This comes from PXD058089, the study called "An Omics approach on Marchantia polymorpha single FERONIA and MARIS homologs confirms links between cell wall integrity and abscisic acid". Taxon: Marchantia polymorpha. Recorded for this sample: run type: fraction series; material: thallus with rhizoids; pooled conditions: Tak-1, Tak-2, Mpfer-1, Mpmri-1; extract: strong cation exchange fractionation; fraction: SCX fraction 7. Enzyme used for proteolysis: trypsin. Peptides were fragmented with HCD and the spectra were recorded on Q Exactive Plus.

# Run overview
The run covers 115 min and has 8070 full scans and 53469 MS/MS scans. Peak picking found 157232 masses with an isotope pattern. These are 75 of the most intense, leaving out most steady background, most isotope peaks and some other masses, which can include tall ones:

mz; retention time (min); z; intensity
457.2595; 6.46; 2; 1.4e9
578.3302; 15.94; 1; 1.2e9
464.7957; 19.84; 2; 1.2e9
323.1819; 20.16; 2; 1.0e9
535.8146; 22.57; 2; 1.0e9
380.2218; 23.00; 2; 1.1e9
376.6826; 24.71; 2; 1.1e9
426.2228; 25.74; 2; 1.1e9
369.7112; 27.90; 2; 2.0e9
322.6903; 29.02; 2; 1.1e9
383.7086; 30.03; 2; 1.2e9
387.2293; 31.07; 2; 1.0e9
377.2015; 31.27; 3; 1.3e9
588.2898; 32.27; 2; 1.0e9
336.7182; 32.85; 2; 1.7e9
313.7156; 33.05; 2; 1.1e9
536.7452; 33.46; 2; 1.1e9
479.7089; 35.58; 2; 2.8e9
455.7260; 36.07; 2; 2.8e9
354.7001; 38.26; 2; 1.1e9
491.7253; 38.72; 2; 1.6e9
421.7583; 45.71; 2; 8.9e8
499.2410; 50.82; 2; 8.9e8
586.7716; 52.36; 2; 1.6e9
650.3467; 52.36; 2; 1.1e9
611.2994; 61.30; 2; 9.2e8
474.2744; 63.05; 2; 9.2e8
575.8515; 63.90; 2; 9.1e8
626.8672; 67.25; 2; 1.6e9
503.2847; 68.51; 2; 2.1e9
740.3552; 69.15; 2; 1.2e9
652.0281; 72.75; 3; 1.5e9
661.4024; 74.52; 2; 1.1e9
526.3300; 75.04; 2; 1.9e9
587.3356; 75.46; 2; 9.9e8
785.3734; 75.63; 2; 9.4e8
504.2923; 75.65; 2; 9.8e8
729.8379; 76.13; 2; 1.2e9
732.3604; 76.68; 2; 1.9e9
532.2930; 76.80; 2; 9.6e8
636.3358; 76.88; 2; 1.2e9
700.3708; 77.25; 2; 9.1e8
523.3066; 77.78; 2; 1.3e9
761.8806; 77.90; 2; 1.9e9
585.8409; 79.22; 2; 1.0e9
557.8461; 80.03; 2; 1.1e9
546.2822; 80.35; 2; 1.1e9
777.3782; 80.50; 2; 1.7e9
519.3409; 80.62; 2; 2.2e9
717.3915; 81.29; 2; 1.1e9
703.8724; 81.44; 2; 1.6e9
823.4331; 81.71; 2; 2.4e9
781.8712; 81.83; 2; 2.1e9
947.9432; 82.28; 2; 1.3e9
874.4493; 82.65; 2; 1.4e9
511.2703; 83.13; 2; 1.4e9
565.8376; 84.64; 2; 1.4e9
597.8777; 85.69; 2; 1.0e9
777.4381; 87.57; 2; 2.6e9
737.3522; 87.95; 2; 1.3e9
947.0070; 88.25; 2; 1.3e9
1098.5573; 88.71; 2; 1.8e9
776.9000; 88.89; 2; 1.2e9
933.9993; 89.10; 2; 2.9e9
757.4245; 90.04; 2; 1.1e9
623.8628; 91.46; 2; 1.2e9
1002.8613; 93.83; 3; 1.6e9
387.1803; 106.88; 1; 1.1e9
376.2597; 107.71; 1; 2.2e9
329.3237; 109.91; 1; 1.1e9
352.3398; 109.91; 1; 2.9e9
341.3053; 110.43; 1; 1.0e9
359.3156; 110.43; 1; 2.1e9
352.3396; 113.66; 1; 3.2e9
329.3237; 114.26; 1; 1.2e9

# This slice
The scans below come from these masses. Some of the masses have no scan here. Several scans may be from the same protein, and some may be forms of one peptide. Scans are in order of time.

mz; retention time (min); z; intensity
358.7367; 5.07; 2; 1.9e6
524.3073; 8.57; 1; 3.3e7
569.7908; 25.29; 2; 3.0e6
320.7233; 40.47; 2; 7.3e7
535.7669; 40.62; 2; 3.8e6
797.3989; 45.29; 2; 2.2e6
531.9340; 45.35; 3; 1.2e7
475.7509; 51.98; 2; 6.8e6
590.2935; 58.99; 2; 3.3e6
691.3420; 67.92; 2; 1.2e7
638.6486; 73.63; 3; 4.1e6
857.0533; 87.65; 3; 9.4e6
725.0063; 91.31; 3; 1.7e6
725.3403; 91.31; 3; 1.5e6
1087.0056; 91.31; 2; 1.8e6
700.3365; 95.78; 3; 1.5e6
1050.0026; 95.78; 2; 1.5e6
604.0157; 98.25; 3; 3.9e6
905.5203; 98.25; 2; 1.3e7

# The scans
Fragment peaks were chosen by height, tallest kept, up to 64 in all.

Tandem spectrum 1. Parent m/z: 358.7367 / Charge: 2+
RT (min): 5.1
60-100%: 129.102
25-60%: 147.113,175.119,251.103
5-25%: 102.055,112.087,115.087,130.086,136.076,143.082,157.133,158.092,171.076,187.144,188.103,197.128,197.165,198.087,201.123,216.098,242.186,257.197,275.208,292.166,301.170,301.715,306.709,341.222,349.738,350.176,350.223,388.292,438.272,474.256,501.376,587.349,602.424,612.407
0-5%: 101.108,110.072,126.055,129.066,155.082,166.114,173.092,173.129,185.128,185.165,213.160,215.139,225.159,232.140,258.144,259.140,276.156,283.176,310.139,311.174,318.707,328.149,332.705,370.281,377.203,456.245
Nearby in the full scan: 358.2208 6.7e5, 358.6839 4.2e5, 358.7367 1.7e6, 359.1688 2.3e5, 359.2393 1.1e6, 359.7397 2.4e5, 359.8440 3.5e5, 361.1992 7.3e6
Sequence: TVGALKK (prob. 35%); alternatively VSAALKK (prob. 10%); alternatively AAVSLKK (prob. 5%); alternatively other (prob. 50%)
Another sequence also explains some of the peaks.
From: Uncharacterized protein (AXG93_492s1100, A0A176W3J7), if the peptide is right
Marked peaks, assuming the first:
* 101.108 = K immonium
* 129.102 = y1-18
* 130.086 = y1-17
* 147.113 = y1
* 173.129 = a2
* 201.123 = b2
* 257.197 = y2-18
* 258.144 = b3
* 275.208 = y2
* 311.174 = b4-18
* 350.223 = precursor-17^2
* 370.281 = y3-18
* 388.292 = y3

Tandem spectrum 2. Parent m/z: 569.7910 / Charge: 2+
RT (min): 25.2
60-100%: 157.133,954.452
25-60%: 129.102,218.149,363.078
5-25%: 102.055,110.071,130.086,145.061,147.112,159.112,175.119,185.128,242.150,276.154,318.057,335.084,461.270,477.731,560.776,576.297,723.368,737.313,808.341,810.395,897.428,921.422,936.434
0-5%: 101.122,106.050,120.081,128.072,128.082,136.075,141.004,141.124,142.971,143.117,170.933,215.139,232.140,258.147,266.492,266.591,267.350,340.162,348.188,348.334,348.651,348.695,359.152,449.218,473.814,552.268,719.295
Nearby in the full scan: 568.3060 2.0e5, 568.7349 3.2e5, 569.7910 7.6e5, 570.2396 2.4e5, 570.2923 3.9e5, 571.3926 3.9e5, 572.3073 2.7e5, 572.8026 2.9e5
Sequence: AIGSSFDKDAK (prob. 99%)
From: Protein LTV1 homolog (AXG93_1865s1110, A0A176WH87)
Marked peaks:
* 120.081 = F immonium
* 129.102 = y1-18
* 130.086 = y1-17
* 145.061 = int GS
* 147.112 = y1
* 157.133 = a2
* 185.128 = b2
* 218.149 = y2
* 242.150 = b3
* 449.218 = y8^2
* 461.270 = y4
* 477.731 = y9^2
* 576.297 = y5
* 723.368 = y6
* 810.395 = y7
* 897.428 = y8
* 921.422 = b9
* 936.434 = y9-18
* 954.452 = y9

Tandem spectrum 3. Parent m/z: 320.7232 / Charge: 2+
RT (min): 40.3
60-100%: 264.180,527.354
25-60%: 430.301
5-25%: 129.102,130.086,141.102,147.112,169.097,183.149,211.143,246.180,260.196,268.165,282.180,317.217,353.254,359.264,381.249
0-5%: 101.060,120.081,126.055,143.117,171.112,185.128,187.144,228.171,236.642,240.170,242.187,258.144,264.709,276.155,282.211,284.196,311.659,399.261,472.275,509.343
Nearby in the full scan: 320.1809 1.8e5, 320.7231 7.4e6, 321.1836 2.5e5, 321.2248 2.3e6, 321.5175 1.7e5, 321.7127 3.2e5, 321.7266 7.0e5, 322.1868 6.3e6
Sequence: no reliable match

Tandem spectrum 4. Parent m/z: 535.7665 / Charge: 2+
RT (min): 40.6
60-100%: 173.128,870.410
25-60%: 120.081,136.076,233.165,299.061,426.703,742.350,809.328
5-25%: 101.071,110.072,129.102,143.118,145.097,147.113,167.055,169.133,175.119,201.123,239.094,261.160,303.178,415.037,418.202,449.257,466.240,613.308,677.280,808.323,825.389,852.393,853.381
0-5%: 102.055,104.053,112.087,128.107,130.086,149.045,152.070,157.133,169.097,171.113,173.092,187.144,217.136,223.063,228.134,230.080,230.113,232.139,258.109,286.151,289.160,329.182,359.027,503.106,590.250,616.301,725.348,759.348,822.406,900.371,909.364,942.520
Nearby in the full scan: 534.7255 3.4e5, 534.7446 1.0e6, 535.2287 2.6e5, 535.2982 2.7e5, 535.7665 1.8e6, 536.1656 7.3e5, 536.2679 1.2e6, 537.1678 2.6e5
Sequence: TVQEFYQR (prob. 99%)
From: Peptidase M16 N-terminal domain-containing protein (Mp_3g01210, A0AAF6AW87)
Marked peaks:
* 101.071 = Q immonium
* 102.055 = E immonium
* 112.087 = R-17 immonium
* 120.081 = F immonium
* 136.076 = Y immonium
* 173.128 = a2
* 175.119 = y1
* 201.123 = b2
* 228.134 = int VQ
* 230.113 = int QE-28
* 258.109 = int QE
* 286.151 = y2-17
* 303.178 = y2
* 329.182 = b3
* 426.703 = y6-18^2
* 466.240 = y3
* 613.308 = y4
* 742.350 = y5
* 852.393 = y6-18
* 853.381 = y6-17
* 870.410 = y6

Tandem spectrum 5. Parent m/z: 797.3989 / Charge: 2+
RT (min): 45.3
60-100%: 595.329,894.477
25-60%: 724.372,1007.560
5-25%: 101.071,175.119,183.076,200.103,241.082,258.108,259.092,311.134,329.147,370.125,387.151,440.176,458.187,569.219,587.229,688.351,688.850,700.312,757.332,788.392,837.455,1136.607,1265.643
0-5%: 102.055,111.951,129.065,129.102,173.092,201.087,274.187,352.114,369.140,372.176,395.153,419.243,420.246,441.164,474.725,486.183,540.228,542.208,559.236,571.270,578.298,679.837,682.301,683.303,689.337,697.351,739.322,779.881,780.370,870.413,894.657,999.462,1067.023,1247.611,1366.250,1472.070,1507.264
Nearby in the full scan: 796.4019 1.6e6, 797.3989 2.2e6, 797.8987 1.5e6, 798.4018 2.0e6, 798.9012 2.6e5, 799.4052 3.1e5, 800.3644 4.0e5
Sequence: EAQEEIGLEPSHVR (prob. 99%)
From: Nudix hydrolase domain-containing protein (AXG93_3102s1020, A0A176WB02)
Marked peaks:
* 101.071 = Q immonium
* 102.055 = a1
* 173.092 = a2
* 175.119 = y1
* 183.076 = b2-18
* 200.103 = int AQ
* 201.087 = b2
* 241.082 = int EE-18
* 258.108 = int QE
* 259.092 = int EE
* 274.187 = y2
* 311.134 = b3-18
* 329.147 = b3
* 369.140 = int QEE-18
* 372.176 = int EEI
* 387.151 = int QEE
* 440.176 = b4-18
* 441.164 = b4-17
* 458.187 = b4
* 559.236 = a5
* 569.219 = b5-18
* 578.298 = y5-17
* 587.229 = b5
* 595.329 = y5
* 682.301 = b6-18
* 688.351 = y12-18^2
* 688.850 = y12-18^2+i
* 697.351 = y12^2
* 700.312 = b6
* 724.372 = y6
* 739.322 = b7-18
* 757.332 = b7
* 788.392 = precursor-18^2
* 837.455 = y7
* 870.413 = b8
* 894.477 = y8
* 999.462 = b9
* 1007.560 = y9
* 1136.607 = y10
* 1265.643 = y11

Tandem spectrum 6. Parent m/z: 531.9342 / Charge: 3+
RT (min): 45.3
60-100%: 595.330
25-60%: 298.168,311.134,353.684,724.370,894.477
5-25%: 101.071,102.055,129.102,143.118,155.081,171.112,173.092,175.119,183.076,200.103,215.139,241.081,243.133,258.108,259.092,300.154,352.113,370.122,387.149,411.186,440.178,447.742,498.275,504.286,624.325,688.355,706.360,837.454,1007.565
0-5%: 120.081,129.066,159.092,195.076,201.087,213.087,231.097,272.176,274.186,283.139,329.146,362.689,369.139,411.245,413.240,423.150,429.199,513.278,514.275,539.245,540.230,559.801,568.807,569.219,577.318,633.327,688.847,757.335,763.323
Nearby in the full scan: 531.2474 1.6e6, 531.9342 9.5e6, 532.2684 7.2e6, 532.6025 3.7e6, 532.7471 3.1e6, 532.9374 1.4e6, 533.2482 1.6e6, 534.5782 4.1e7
Same neutral mass as scan 5, at another charge and at about the same time. Recurring here: that scan's b7, y1, y2, y5, y6, y7, y8 and y9.
Sequence: EAQEEIGLEPSHVR (prob. 99%)
From: Nudix hydrolase domain-containing protein (AXG93_3102s1020, A0A176WB02)
Marked peaks:
* 101.071 = Q immonium
* 102.055 = a1
* 143.118 = int IG-28
* 171.112 = int IG
* 173.092 = a2
* 175.119 = y1
* 183.076 = b2-18
* 200.103 = int AQ
* 201.087 = b2
* 215.139 = int EI-28
* 231.097 = int EE-28
* 241.081 = int EE-18
* 243.133 = int EI
* 258.108 = int QE
* 259.092 = int EE
* 274.186 = y2
* 298.168 = y5^2
* 300.154 = int EIG
* 311.134 = b3-18
* 329.146 = b3
* 353.684 = y6-18^2
* 362.689 = y6^2
* 369.139 = int QEE-18
* 387.149 = int QEE
* 411.245 = y3
* 413.240 = int EIGL
* 429.199 = int EEIG
* 440.178 = b4-18
* 447.742 = y8^2
* 498.275 = y4
* 504.286 = y9^2
* 559.801 = y10-18^2
* 568.807 = y10^2
* 569.219 = b5-18
* 577.318 = y5-18
* 595.330 = y5
* 624.325 = y11-18^2
* 633.327 = y11^2
* 688.355 = y12-18^2
* 688.847 = y12-17^2
* 706.360 = y6-18
* 724.370 = y6
* 757.335 = b7
* 837.454 = y7
* 894.477 = y8
* 1007.565 = y9

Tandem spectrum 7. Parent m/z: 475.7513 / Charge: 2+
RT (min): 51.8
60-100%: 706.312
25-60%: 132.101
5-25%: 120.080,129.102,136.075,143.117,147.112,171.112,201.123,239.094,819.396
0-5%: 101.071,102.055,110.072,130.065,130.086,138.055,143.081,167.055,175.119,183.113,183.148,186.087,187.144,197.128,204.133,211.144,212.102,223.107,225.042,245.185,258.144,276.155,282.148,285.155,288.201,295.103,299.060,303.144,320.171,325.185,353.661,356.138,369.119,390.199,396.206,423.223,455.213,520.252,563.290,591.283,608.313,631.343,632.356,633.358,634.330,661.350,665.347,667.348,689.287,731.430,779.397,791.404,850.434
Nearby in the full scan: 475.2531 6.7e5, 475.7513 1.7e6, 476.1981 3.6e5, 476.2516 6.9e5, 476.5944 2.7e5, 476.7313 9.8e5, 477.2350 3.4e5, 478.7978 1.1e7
Sequence: no reliable match

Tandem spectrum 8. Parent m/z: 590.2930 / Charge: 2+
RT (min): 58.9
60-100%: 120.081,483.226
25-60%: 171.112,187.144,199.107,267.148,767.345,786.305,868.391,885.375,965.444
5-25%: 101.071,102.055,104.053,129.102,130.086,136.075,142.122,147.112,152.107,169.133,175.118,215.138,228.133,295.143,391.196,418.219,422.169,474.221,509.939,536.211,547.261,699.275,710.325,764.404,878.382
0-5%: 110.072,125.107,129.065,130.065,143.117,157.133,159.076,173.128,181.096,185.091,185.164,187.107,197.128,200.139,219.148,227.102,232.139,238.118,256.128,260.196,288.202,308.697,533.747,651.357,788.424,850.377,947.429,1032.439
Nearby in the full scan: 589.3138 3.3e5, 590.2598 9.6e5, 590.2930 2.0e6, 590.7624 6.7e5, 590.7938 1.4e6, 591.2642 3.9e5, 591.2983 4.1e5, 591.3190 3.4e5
Sequence: LTPTGYEWGR (prob. 99%)
From: MPN domain-containing protein (AXG93_154s1090, A0A176VL14)
Marked peaks:
* 102.055 = E immonium
* 136.075 = Y immonium
* 159.076 = int TG
* 171.112 = int TP-28
* 175.118 = y1
* 181.096 = int TP-18
* 187.144 = a2
* 197.128 = b2-18
* 199.107 = int TP
* 215.138 = b2
* 232.139 = y2
* 238.118 = int PTG-18
* 256.128 = int PTG
* 418.219 = y3
* 474.221 = y8-18^2
* 483.226 = y8^2
* 533.747 = y9^2
* 536.211 = int GYEW
* 547.261 = y4
* 710.325 = y5
* 767.345 = y6
* 850.377 = y7-18
* 868.391 = y7
* 947.429 = y8-18
* 965.444 = y8

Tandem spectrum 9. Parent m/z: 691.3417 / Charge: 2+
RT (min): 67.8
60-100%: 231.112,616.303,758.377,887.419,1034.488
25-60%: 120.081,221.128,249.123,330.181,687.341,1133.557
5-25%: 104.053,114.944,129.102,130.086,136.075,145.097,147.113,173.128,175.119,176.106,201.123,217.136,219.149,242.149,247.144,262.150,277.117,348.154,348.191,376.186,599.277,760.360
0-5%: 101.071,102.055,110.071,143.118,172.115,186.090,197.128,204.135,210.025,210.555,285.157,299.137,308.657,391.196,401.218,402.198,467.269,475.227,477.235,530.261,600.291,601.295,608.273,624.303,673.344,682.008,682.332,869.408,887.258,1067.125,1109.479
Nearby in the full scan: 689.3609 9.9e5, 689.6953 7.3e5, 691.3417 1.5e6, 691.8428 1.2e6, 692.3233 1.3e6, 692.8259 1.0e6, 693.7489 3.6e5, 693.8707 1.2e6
Sequence: FTVFEAAPQESR (prob. 99%)
From: Serine/threonine-protein phosphatase (AXG93_3102s1580, A0A176W9T3)
Marked peaks:
* 101.071 = Q immonium
* 102.055 = E immonium
* 120.081 = F immonium
* 173.128 = int TV-28
* 175.119 = y1
* 201.123 = int TV
* 219.149 = int VF-28
* 221.128 = a2
* 231.112 = b2-18
* 247.144 = int VF
* 249.123 = b2
* 262.150 = y2
* 277.117 = int FE
* 330.181 = b3-18
* 348.154 = int FEA
* 348.191 = b3
* 376.186 = int VFE
* 391.196 = y3
* 477.235 = int TVFE
* 599.277 = y5-17
* 616.303 = y5
* 624.303 = b5
* 682.332 = precursor-18^2
* 687.341 = y6
* 758.377 = y7
* 869.408 = y8-18
* 887.419 = y8
* 1034.488 = y9
* 1133.557 = y10

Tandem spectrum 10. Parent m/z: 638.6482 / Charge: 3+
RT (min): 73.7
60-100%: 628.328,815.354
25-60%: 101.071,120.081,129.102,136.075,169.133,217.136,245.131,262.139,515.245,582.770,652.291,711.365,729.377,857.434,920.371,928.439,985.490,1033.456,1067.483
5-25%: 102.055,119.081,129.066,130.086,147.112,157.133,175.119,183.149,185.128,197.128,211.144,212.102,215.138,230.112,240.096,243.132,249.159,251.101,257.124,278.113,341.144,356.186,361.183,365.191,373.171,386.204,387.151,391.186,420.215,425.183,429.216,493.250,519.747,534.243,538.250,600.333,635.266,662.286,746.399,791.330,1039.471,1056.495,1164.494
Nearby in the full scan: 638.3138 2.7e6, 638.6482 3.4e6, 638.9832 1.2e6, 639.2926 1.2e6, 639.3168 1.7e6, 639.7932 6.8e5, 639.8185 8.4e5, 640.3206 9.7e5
Sequence: KAGEEITQQLYNFEDK as its M+1 isotope (prob. 99%)
From: histidine--tRNA ligase (Mp_3g01430, A0AAF6AWB2)
Marked peaks:
* 101.071 = Q immonium
* 102.055 = E immonium
* 120.081 = b3-18^2
* 129.066 = int AG
* 129.102 = y1-18
* 130.086 = y1-17
* 136.075 = Y immonium
* 147.112 = y1
* 197.128 = int IT-18
* 212.102 = int TQ-18
* 215.138 = int IT
* 230.112 = int TQ
* 243.132 = int EI
* 257.124 = int QQ
* 262.139 = y2
* 278.113 = int YN
* 356.186 = b7-18^2
* 365.191 = b7^2
* 373.171 = y3-18
* 386.204 = b4
* 387.151 = int AGEE
* 420.215 = b8-18^2
* 425.183 = int YNF
* 429.216 = b8^2
* 493.250 = b9^2
* 515.245 = b5
* 519.747 = y8-18^2
* 538.250 = y4
* 600.333 = a6
* 628.328 = b6
* 635.266 = y5-17
* 652.291 = y5
* 711.365 = b7-18
* 729.377 = b7
* 815.354 = y6
* 857.434 = b8
* 928.439 = y7
* 985.490 = b9
* 1039.471 = y8-17
* 1056.495 = y8

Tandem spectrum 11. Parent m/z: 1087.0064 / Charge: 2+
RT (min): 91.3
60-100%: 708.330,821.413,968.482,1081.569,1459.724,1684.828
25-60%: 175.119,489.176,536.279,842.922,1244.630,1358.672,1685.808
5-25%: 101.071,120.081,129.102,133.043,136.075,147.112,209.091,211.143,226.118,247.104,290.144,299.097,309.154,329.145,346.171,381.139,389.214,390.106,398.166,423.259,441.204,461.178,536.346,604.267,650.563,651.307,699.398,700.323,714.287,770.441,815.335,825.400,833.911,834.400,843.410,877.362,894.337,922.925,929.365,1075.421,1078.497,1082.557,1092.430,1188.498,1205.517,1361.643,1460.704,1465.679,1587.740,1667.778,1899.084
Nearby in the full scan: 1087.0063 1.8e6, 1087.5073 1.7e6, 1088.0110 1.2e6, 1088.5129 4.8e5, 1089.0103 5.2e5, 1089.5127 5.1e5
Sequence: VGGDC(cam)PQTNYLFLGDFVDR (prob. 99%)
From: Serine/threonine-protein phosphatase (AXG93_3102s1580, A0A176W9T3)
Marked peaks:
* 101.071 = Q immonium
* 120.081 = F immonium
* 129.102 = a2
* 133.043 = C(cam) immonium
* 136.075 = Y immonium
* 175.119 = y1
* 226.118 = int PQ
* 290.144 = y2
* 329.145 = b4
* 389.214 = y3
* 390.106 = int GGDC(cam)
* 461.178 = a5
* 489.176 = b5
* 536.279 = y4
* 604.267 = int PQTNY
* 651.307 = y5
* 708.330 = y6
* 714.287 = b7
* 815.335 = b8
* 821.413 = y7
* 833.911 = y14-18^2
* 834.400 = y14-17^2
* 842.922 = y14^2
* 922.925 = y15^2
* 929.365 = b9
* 968.482 = y8
* 1075.421 = b10-17
* 1078.497 = precursor-17^2
* 1081.569 = y9
* 1092.430 = b10
* 1188.498 = b11-17
* 1205.517 = b11
* 1244.630 = y10
* 1358.672 = y11
* 1459.724 = y12
* 1465.679 = b13
* 1684.828 = y14

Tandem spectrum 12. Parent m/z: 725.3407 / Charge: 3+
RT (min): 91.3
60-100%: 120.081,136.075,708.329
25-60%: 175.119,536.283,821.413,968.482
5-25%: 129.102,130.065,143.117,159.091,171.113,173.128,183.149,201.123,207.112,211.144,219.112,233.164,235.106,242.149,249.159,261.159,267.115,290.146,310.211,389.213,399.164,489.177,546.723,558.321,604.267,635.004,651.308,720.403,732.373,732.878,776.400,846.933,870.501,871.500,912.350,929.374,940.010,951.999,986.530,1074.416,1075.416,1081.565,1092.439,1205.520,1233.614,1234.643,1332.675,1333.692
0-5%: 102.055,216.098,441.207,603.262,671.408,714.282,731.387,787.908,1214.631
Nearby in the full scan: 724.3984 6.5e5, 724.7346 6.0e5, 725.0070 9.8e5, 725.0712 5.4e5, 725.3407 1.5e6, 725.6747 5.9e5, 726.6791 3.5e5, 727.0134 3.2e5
Sequence: VGGDC(cam)PQTNYLFLGDFVDR as its M+1 isotope (prob. 99%)
From: Serine/threonine-protein phosphatase (AXG93_3102s1580, A0A176W9T3)
Marked peaks:
* 120.081 = F immonium
* 129.102 = a2
* 136.075 = Y immonium
* 143.117 = int LG-28
* 171.113 = int LG
* 175.119 = y1
* 216.098 = int TN
* 233.164 = int LF-28
* 261.159 = int LF
* 290.146 = y2
* 389.213 = y3
* 441.207 = int PQTN
* 489.177 = b5
* 536.283 = y4
* 604.267 = int PQTNY
* 651.308 = y5
* 708.329 = y6
* 714.282 = b7
* 821.413 = y7
* 912.350 = b9-17
* 929.374 = b9
* 968.482 = y8
* 1075.416 = b10-17
* 1081.565 = y9
* 1092.439 = b10
* 1205.520 = b11

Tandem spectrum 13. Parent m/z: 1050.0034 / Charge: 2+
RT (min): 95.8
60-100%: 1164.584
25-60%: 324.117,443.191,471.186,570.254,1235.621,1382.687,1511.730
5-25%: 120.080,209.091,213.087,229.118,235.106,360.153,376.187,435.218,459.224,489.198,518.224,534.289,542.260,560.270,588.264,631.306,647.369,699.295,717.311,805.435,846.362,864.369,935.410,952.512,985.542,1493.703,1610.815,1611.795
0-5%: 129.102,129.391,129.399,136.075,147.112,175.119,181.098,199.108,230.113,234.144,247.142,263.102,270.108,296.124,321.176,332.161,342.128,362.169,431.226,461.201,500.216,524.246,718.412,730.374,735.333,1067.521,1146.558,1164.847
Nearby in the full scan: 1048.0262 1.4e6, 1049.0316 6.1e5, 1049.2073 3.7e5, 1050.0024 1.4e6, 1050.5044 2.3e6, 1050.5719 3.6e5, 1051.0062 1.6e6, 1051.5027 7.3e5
Sequence: EPDFVEFAPDFSAIVNSSK (prob. 99%)
From: Nudix hydrolase domain-containing protein (AXG93_3102s1020, A0A176WB02)
Marked peaks:
* 120.080 = F immonium
* 129.102 = y1-18
* 147.112 = y1
* 199.108 = a2
* 209.091 = b2-18
* 213.087 = int PD
* 229.118 = int VE
* 234.144 = y2
* 235.106 = int FS
* 247.142 = int FV
* 263.102 = int DF
* 321.176 = y3
* 324.117 = b3-18
* 342.128 = b3
* 360.153 = int PDF
* 362.169 = int DFV
* 376.187 = int FVE
* 435.218 = y4
* 459.224 = int PDFV
* 461.201 = a4
* 471.186 = b4-18
* 489.198 = b4
* 518.224 = int PDFSA
* 534.289 = y5
* 560.270 = a5
* 570.254 = b5-18
* 588.264 = b5
* 631.306 = int PDFSAI
* 647.369 = y6
* 699.295 = b6-18
* 717.311 = b6
* 718.412 = y7
* 735.333 = int PDFVEF
* 805.435 = y8
* 846.362 = b7-18
* 864.369 = b7
* 935.410 = b8
* 952.512 = y9
* 1164.584 = y11
* 1235.621 = y12
* 1382.687 = y13
* 1511.730 = y14

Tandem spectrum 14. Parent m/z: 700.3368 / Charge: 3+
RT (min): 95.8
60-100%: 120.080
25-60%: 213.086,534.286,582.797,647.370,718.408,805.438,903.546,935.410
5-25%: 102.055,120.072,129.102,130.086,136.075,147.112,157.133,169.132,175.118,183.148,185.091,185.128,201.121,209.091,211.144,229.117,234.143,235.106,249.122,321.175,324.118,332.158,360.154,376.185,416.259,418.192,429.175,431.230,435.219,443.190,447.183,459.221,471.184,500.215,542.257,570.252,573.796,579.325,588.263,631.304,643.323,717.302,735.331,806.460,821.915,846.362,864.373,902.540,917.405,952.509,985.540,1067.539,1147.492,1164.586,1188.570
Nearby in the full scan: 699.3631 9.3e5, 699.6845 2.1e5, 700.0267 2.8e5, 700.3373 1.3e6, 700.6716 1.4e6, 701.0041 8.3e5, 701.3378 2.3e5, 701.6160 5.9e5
Same neutral mass as scan 13, in a different charge state and at about the same time. Recurring here: scan 13's y3, y4, y5, y6, y7, y8, y9 and y11.
Sequence: EPDFVEFAPDFSAIVNSSK (prob. 99%)
From: Nudix hydrolase domain-containing protein (AXG93_3102s1020, A0A176WB02)
Marked peaks:
* 102.055 = a1
* 120.080 = F immonium
* 129.102 = y1-18
* 130.086 = y1-17
* 147.112 = y1
* 157.133 = int AI-28
* 185.091 = int PD-28
* 185.128 = int AI
* 201.121 = int VE-28
* 209.091 = b2-18
* 213.086 = int PD
* 229.117 = int VE
* 234.143 = y2
* 235.106 = int FS
* 321.175 = y3
* 324.118 = b3-18
* 360.154 = int PDF
* 376.185 = int FVE
* 418.192 = y4-17
* 435.219 = y4
* 447.183 = int PDFS
* 459.221 = int PDFV
* 471.184 = b4-18
* 534.286 = y5
* 570.252 = b5-18
* 573.796 = y11-18^2
* 582.797 = y11^2
* 588.263 = b5
* 631.304 = int PDFSAI
* 647.370 = y6
* 717.302 = b6
* 718.408 = y7
* 735.331 = int PDFVEF
* 805.438 = y8
* 846.362 = b7-18
* 864.373 = b7
* 917.405 = b8-18
* 935.410 = b8
* 952.509 = y9
* 1067.539 = y10
* 1147.492 = b10
* 1164.586 = y11

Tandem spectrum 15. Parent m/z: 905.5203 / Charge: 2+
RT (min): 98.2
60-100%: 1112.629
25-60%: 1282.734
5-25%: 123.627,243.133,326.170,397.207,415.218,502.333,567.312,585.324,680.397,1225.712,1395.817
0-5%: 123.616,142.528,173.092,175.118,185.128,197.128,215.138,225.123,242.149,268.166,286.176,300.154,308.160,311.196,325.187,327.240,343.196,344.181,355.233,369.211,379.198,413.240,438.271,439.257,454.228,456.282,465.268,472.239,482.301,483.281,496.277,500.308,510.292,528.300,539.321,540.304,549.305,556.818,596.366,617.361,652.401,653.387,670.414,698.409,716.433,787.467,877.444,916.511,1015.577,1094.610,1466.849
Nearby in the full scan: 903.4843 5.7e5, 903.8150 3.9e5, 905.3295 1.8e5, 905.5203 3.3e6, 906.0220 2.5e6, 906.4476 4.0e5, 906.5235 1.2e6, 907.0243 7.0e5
Sequence: ELTALGLPVEAVDTILR (prob. 99%)
From: histidine--tRNA ligase (Mp_3g01430, A0AAF6AWB2)
Marked peaks:
* 173.092 = int TA
* 175.118 = y1
* 185.128 = int AL
* 197.128 = int PV
* 215.138 = a2
* 225.123 = b2-18
* 242.149 = int ALG
* 243.133 = b2
* 268.166 = int GLP
* 286.176 = int LTA
* 300.154 = int VEA
* 326.170 = b3-18
* 343.196 = int TALG
* 344.181 = b3
* 355.233 = int ALGL
* 397.207 = b4-18
* 415.218 = b4
* 439.257 = int LPVE
* 496.277 = int PVEAV
* 500.308 = a5
* 502.333 = y4
* 510.292 = b5-18
* 528.300 = b5
* 556.818 = y10^2
* 567.312 = b6-18
* 585.324 = b6
* 617.361 = y5
* 670.414 = a7
* 680.397 = b7-18
* 698.409 = b7
* 716.433 = y6
* 787.467 = y7
* 916.511 = y8
* 1015.577 = y9
* 1094.610 = b11
* 1112.629 = y10
* 1225.712 = y11
* 1282.734 = y12
* 1395.817 = y13
* 1466.849 = y14

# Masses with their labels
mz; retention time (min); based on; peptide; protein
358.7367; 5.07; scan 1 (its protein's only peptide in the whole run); TVGALKK (only a guess); Uncharacterized protein (A0A176W3J7), if the peptide is right (rests on one peptide)
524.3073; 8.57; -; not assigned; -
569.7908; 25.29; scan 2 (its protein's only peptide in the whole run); AIGSSFDKDAK; Protein LTV1 homolog (A0A176WH87) (rests on one peptide)
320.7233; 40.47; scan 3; not assigned; -
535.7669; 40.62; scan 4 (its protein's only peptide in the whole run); TVQEFYQR; Peptidase M16 N-terminal domain-containing protein (A0AAF6AW87) (rests on one peptide)
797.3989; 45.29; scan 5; EAQEEIGLEPSHVR; Nudix hydrolase domain-containing protein (A0A176WB02)
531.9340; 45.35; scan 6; EAQEEIGLEPSHVR; Nudix hydrolase domain-containing protein (A0A176WB02)
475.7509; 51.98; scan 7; not assigned; -
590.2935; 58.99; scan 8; LTPTGYEWGR; MPN domain-containing protein (A0A176VL14)
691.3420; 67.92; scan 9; FTVFEAAPQESR; Serine/threonine-protein phosphatase (A0A176W9T3)
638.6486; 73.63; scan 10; KAGEEITQQLYNFEDK as its M+1 isotope; histidine--tRNA ligase (A0AAF6AWB2)
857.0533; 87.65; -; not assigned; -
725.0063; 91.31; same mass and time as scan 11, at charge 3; VGGDC(cam)PQTNYLFLGDFVDR; Serine/threonine-protein phosphatase (A0A176W9T3)
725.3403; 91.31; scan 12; VGGDC(cam)PQTNYLFLGDFVDR as its M+1 isotope; Serine/threonine-protein phosphatase (A0A176W9T3)
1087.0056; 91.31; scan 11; VGGDC(cam)PQTNYLFLGDFVDR; Serine/threonine-protein phosphatase (A0A176W9T3)
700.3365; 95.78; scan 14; EPDFVEFAPDFSAIVNSSK; Nudix hydrolase domain-containing protein (A0A176WB02)
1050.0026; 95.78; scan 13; EPDFVEFAPDFSAIVNSSK; Nudix hydrolase domain-containing protein (A0A176WB02)
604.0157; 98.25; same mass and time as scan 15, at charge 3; ELTALGLPVEAVDTILR; histidine--tRNA ligase (A0AAF6AWB2)
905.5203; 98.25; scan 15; ELTALGLPVEAVDTILR; histidine--tRNA ligase (A0AAF6AWB2)

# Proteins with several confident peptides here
- Scans 5, 6, 13 and 14: 2 peptides of Nudix hydrolase domain-containing protein (AXG93_3102s1020, A0A176WB02). These scans cover residues 135-148 and 252-270 of its 290 residues.
- Scans 9, 11 and 12: 2 peptides of Serine/threonine-protein phosphatase (AXG93_3102s1580, A0A176W9T3). These scans cover residues 65-83 and 229-240 of its 253 residues.
- Scans 10 and 15: 2 peptides of histidine--tRNA ligase (Mp_3g01430, A0AAF6AWB2). These scans cover residues 156-171 and 305-321 of its 1857 residues.